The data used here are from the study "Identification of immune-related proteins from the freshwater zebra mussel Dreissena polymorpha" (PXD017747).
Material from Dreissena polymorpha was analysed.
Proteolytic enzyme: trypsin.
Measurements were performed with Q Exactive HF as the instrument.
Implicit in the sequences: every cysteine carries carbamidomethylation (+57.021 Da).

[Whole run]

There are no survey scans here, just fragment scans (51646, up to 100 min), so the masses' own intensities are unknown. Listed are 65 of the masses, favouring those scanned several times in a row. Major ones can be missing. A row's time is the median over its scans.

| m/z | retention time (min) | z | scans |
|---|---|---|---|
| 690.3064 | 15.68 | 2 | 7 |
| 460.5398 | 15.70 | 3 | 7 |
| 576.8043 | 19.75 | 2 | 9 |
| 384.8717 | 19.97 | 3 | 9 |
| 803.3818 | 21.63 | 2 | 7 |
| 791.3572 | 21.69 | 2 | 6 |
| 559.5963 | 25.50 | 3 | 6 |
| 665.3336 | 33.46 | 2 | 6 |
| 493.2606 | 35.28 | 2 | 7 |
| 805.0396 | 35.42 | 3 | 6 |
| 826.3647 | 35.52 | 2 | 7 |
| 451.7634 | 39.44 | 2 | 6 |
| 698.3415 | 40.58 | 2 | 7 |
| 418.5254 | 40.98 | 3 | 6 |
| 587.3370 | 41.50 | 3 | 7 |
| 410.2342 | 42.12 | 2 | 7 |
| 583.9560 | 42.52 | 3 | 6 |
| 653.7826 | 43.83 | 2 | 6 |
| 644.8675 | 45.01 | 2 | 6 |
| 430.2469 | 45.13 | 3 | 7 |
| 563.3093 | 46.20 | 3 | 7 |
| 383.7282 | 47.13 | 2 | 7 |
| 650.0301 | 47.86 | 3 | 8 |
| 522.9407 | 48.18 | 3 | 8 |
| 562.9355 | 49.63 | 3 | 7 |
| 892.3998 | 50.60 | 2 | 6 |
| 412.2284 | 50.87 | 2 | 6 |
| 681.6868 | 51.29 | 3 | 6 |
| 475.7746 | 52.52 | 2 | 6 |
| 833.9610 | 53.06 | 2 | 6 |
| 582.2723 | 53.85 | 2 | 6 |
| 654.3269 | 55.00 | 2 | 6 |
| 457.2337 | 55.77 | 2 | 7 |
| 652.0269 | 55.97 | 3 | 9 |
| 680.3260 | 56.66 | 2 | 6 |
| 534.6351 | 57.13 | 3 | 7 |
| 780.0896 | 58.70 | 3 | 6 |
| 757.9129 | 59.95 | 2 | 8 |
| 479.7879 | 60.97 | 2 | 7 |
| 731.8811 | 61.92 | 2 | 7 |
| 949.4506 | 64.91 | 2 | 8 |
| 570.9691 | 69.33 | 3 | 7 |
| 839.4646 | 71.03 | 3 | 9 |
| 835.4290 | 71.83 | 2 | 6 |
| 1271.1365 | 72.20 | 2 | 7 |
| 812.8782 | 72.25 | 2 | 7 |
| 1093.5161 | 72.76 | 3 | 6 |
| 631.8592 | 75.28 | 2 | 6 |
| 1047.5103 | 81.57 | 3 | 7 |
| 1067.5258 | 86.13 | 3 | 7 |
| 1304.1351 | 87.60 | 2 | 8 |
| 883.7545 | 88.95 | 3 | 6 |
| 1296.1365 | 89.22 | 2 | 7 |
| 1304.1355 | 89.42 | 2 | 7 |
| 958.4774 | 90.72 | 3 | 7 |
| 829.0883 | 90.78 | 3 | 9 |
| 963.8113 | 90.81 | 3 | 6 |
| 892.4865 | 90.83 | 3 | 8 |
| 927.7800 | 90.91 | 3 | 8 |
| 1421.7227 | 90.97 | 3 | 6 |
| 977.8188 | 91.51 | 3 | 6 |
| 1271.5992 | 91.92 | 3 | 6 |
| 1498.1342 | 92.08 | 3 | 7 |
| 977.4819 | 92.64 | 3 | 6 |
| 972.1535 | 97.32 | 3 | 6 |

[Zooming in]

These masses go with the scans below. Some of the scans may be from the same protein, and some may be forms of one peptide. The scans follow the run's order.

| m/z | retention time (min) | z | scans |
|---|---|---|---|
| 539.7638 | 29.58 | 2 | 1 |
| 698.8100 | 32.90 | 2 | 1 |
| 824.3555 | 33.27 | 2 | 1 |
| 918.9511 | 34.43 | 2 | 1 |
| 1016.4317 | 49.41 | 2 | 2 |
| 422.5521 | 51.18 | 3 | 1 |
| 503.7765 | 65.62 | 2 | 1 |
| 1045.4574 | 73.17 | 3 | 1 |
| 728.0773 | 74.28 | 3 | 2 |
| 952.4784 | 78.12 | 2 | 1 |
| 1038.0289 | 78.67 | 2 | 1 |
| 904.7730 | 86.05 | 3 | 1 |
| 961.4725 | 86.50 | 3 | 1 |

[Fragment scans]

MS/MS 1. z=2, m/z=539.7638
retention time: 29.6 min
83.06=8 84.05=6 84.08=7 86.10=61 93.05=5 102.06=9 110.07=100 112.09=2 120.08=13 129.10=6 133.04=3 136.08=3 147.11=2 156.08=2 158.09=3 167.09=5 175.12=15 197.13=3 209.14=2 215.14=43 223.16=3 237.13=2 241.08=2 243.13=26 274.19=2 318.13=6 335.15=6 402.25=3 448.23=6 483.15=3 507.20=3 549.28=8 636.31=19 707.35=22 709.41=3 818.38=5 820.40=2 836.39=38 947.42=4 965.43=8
Candidate peptides:
1. LEEK(carb)NM(ox)QK (confidence 0.90)
Matched peaks:
84.05: imm E-H2O
84.08: imm K-NH3
86.10: imm L/I
102.06: imm E
129.10: y1-H2O
147.11: y1
215.14: a2
243.13: b2
707.35: y5
818.38: y6-H2O
836.39: y6
947.42: y7-H2O
965.43: y7

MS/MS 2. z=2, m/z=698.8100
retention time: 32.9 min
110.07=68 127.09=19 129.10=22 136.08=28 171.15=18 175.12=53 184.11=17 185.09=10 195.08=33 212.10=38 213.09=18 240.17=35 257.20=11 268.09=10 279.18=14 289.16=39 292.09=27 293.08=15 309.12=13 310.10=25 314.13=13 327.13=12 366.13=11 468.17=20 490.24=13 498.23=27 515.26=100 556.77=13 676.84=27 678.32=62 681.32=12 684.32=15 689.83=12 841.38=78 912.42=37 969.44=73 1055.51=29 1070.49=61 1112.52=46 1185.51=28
Candidate peptides:
1. NPDTGAYYPENR (confidence 0.99)
Matched peaks:
136.08: imm Y
175.12: y1
184.11: a2
185.09: internal PD-CO
195.08: b2-NH3
212.10: b2
213.09: internal PD
289.16: y2
309.12: b3-H2O
310.10: b3-NH3
314.13: internal PDT
327.13: b3
468.17: b5-NH3
498.23: y4-NH3
515.26: y4
678.32: y5
841.38: y6
912.42: y7
969.44: y8
1070.49: y9
1185.51: y10

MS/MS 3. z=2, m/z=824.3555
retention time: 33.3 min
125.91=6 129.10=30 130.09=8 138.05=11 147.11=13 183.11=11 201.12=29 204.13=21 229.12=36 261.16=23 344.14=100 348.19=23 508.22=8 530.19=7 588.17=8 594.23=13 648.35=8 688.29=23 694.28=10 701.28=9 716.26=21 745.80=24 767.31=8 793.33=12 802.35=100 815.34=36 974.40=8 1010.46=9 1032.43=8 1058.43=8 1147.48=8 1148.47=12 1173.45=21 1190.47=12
Candidate peptides: unassigned

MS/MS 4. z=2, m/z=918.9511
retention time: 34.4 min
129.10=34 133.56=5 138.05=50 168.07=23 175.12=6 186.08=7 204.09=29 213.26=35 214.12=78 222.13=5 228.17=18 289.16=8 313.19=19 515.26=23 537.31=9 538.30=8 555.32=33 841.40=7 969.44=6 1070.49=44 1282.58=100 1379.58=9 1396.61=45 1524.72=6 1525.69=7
Compared with scan 2, the neutral mass is about 440.28 Da heavier. The peaks in common include that scan's y1, y2, y4, y6, y8 and y9.
Candidate peptides:
1. VNVKNPDTGAYYPENR (confidence 0.99)
Matched peaks:
175.12: y1
214.12: b2
228.17: internal VK
289.16: y2
313.19: b3
515.26: y4
537.31: b5-H2O
538.30: b5-NH3
555.32: b5
841.40: y6
969.44: y8
1070.49: y9
1282.58: y11
1379.58: y12-NH3
1396.61: y12
1524.72: y13

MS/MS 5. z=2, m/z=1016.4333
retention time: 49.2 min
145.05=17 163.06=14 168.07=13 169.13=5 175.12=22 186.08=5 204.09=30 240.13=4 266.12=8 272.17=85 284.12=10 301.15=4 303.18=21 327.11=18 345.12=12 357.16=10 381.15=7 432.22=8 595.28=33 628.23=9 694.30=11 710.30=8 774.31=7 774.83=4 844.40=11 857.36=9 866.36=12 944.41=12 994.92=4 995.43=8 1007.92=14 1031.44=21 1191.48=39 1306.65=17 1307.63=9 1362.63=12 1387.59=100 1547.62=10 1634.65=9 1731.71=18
Candidate peptides: not identified

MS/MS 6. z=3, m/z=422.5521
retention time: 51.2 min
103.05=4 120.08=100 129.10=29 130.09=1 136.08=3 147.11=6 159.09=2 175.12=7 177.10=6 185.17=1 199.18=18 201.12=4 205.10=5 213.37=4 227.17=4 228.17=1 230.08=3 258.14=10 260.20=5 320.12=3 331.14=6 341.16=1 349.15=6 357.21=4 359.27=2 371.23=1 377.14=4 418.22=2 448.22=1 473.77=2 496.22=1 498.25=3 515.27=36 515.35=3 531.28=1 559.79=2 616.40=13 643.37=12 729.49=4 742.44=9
Candidate peptides:
1. FGDGFVKPGWR (confidence 0.99)
Matched peaks:
120.08: imm F
159.09: imm W
175.12: y1
177.10: a2
205.10: b2
228.17: internal VK
230.08: internal GDG
320.12: b3
341.16: internal PGW
349.15: a4
377.14: b4
418.22: y3
473.77: y8++
498.25: y4-NH3
515.27: y4
531.28: y9++
559.79: y10++
643.37: y5
742.44: y6

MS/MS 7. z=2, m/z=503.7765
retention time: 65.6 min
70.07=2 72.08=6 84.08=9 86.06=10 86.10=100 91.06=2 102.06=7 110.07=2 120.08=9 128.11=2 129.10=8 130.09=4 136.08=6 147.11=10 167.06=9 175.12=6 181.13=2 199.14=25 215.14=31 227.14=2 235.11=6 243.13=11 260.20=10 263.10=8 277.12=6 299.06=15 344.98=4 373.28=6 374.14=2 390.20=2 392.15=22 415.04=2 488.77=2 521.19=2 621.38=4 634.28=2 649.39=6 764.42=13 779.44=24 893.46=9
Candidate peptides:
1. LEDFELLK (confidence 0.99)
Matched peaks:
84.08: imm K-NH3
86.10: imm L/I
102.06: imm E
120.08: imm F
129.10: y1-H2O
130.09: y1-NH3
147.11: y1
215.14: a2
235.11: internal DF-CO
243.13: b2
260.20: y2
263.10: internal DF
277.12: internal FE
373.28: y3
374.14: internal EDF-H2O
390.20: internal FEL
392.15: internal EDF
521.19: internal EDFE
634.28: b5
649.39: y5
764.42: y6
893.46: y7

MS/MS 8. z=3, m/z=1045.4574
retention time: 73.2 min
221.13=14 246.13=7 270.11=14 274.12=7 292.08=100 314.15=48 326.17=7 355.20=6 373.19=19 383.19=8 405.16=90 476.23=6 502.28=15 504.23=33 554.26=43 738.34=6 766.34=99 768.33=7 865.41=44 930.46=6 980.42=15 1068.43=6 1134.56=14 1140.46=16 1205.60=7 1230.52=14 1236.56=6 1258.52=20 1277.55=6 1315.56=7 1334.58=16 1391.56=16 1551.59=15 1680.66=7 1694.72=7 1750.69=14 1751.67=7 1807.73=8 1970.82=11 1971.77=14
Candidate peptides:
1. MCIVIGPDIYYQQCGGHCDVPDYTDR isolated at M+2 (confidence 0.90)
Matched peaks:
246.13: internal CI-CO
270.11: internal GPD
274.12: internal CI
292.08: b2
326.17: internal PDI
373.19: internal CIV
383.19: internal IGPD
405.16: b3
476.23: a4
504.23: b4
554.26: y4
766.34: y6
865.41: y7
1140.46: y9
1258.52: y21++
1391.56: y12
1551.59: y13
1807.73: y15

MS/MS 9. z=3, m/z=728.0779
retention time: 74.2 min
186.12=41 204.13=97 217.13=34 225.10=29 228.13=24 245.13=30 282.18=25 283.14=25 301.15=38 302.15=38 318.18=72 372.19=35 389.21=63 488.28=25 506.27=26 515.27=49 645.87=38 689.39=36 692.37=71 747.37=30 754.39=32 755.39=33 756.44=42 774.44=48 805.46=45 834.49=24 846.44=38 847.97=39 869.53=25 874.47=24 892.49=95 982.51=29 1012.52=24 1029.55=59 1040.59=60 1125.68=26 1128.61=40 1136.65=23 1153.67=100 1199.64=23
Candidate peptides: no confident match

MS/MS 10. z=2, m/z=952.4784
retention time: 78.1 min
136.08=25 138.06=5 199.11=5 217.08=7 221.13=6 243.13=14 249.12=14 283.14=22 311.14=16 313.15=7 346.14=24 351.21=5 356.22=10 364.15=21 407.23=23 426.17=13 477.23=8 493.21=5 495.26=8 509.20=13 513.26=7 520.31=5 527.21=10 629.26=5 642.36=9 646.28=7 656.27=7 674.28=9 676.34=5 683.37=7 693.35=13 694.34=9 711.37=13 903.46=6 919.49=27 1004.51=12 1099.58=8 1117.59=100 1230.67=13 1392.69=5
Candidate peptides:
1. YFDTFIPTPTNSLPYK (confidence 0.99)
Matched peaks:
136.08: imm Y
199.11: internal PT
217.08: internal DT
221.13: internal TF-CO
249.12: internal TF
283.14: a2
311.14: b2
313.15: internal PTN
346.14: internal FDT-H2O
364.15: internal FDT
407.23: y3
426.17: b3
477.23: internal DTFI
509.20: b4-H2O
513.26: internal PTNSL
520.31: y4
527.21: b4
646.28: a5
656.27: b5-H2O
674.28: b5
919.49: y8
1099.58: y10-H2O
1117.59: y10
1230.67: y11

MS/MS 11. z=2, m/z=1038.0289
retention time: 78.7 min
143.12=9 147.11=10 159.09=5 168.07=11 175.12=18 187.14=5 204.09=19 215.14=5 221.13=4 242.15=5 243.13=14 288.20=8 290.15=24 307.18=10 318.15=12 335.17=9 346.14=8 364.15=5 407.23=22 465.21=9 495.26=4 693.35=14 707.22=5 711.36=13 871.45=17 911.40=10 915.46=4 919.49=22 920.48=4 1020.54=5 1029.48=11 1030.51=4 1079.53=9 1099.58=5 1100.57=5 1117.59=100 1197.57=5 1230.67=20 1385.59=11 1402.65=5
Candidate peptides:
1. K(carb)YFDTFIPTPTNSLPYK (confidence 0.35)
2. something unlisted (confidence 0.65)
Matched peaks:
147.11: y1
307.18: a2
318.15: b2-NH3
335.17: b2
346.14: internal FDT-H2O
364.15: internal FDT
407.23: y3
465.21: b3-NH3
919.49: y8
1020.54: y9
1099.58: y10-H2O
1100.57: y10-NH3
1117.59: y10
1230.67: y11

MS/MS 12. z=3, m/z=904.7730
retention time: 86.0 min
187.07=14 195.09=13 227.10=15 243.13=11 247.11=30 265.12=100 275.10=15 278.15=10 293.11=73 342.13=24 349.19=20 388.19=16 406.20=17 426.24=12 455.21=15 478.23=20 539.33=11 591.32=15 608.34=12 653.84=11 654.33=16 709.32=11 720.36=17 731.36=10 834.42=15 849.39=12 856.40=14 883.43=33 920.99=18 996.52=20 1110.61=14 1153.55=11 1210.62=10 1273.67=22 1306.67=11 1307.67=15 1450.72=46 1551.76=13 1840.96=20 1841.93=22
Candidate peptides:
1. EYIFDQAVGHTPEDILYEIEAMK isolated at M+1 (confidence 0.99)
Matched peaks:
195.09: internal GH
227.10: internal PE
243.13: internal EI
265.12: a2
275.10: b2-H2O
278.15: y2
293.11: b2
342.13: internal PED
349.19: y3
388.19: b3-H2O
406.20: b3
455.21: internal PEDI
478.23: y4
591.32: y5
720.36: y6
731.36: internal PEDILY
849.39: b7-H2O
883.43: y7
996.52: y8
1153.55: y20++
1450.72: y12
1551.76: y13

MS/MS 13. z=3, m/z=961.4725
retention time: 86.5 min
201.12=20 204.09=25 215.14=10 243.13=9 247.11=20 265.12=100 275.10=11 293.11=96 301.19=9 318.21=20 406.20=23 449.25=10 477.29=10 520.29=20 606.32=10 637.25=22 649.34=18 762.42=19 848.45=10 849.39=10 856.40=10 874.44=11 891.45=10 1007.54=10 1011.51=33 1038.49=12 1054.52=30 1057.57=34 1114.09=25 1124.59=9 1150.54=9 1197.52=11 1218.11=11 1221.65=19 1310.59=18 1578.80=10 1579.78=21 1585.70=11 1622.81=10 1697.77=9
Candidate peptides:
1. EYIFDQAVGHTPEDILYEIEAMK(carb)K (confidence 0.40)
2. something unlisted (confidence 0.60)
Matched peaks:
215.14: internal EI-CO
243.13: internal EI
265.12: a2
275.10: b2-H2O
293.11: b2
301.19: y2-NH3
318.21: y2
406.20: b3
449.25: y3
520.29: y4
649.34: y5
762.42: y6
874.44: y7-NH3
891.45: y7
1054.52: y8
1585.70: b14-NH3
1697.77: b15-H2O

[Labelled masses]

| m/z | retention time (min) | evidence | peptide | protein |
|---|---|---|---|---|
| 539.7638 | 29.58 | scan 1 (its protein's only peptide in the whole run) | LEEK(carb)NM(ox)QK | MICAL-like protein 2 (A0A9D4MA04) (rests on one peptide) |
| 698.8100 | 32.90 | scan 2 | NPDTGAYYPENR | Uncharacterized protein (A0A9D4HZQ6) |
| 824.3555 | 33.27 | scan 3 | unlabelled | - |
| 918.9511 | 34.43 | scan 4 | VNVKNPDTGAYYPENR | Uncharacterized protein (A0A9D4HZQ6) |
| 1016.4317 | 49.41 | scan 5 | unlabelled | - |
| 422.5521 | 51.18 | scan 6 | FGDGFVKPGWR | Uncharacterized protein (A0A9D4L7J0) |
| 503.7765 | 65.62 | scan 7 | LEDFELLK | Uncharacterized protein (A0A9D4L7J0) |
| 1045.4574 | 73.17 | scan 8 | MCIVIGPDIYYQQCGGHCDVPDYTDR isolated at M+2 | Uncharacterized protein (A0A9D4HZQ6) |
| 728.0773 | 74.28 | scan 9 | unlabelled | - |
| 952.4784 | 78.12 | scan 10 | YFDTFIPTPTNSLPYK | Uncharacterized protein (A0A9D4HZQ6) |
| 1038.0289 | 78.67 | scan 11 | K(carb)YFDTFIPTPTNSLPYK (only a guess) | Uncharacterized protein (A0A9D4HZQ6), if the peptide is right |
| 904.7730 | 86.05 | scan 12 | EYIFDQAVGHTPEDILYEIEAMK isolated at M+1 | Uncharacterized protein (A0A9D4HZQ6) |
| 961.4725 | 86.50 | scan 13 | EYIFDQAVGHTPEDILYEIEAMK(carb)K (only a guess) | Uncharacterized protein (A0A9D4HZQ6), if the peptide is right |

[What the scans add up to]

- Scans 2, 4, 8, 10 and 12: 5 peptides of Uncharacterized protein (DPMN_045246, A0A9D4HZQ6). These scans cover residues 55-77, 79-94 and 115-156 of its 247 residues. Scans 11 and 13 may belong here too.
- Scans 6 and 7: 2 peptides of Uncharacterized protein (DPMN_095519, A0A9D4L7J0). These scans cover residues 190-197 and 334-344 of its 516 residues.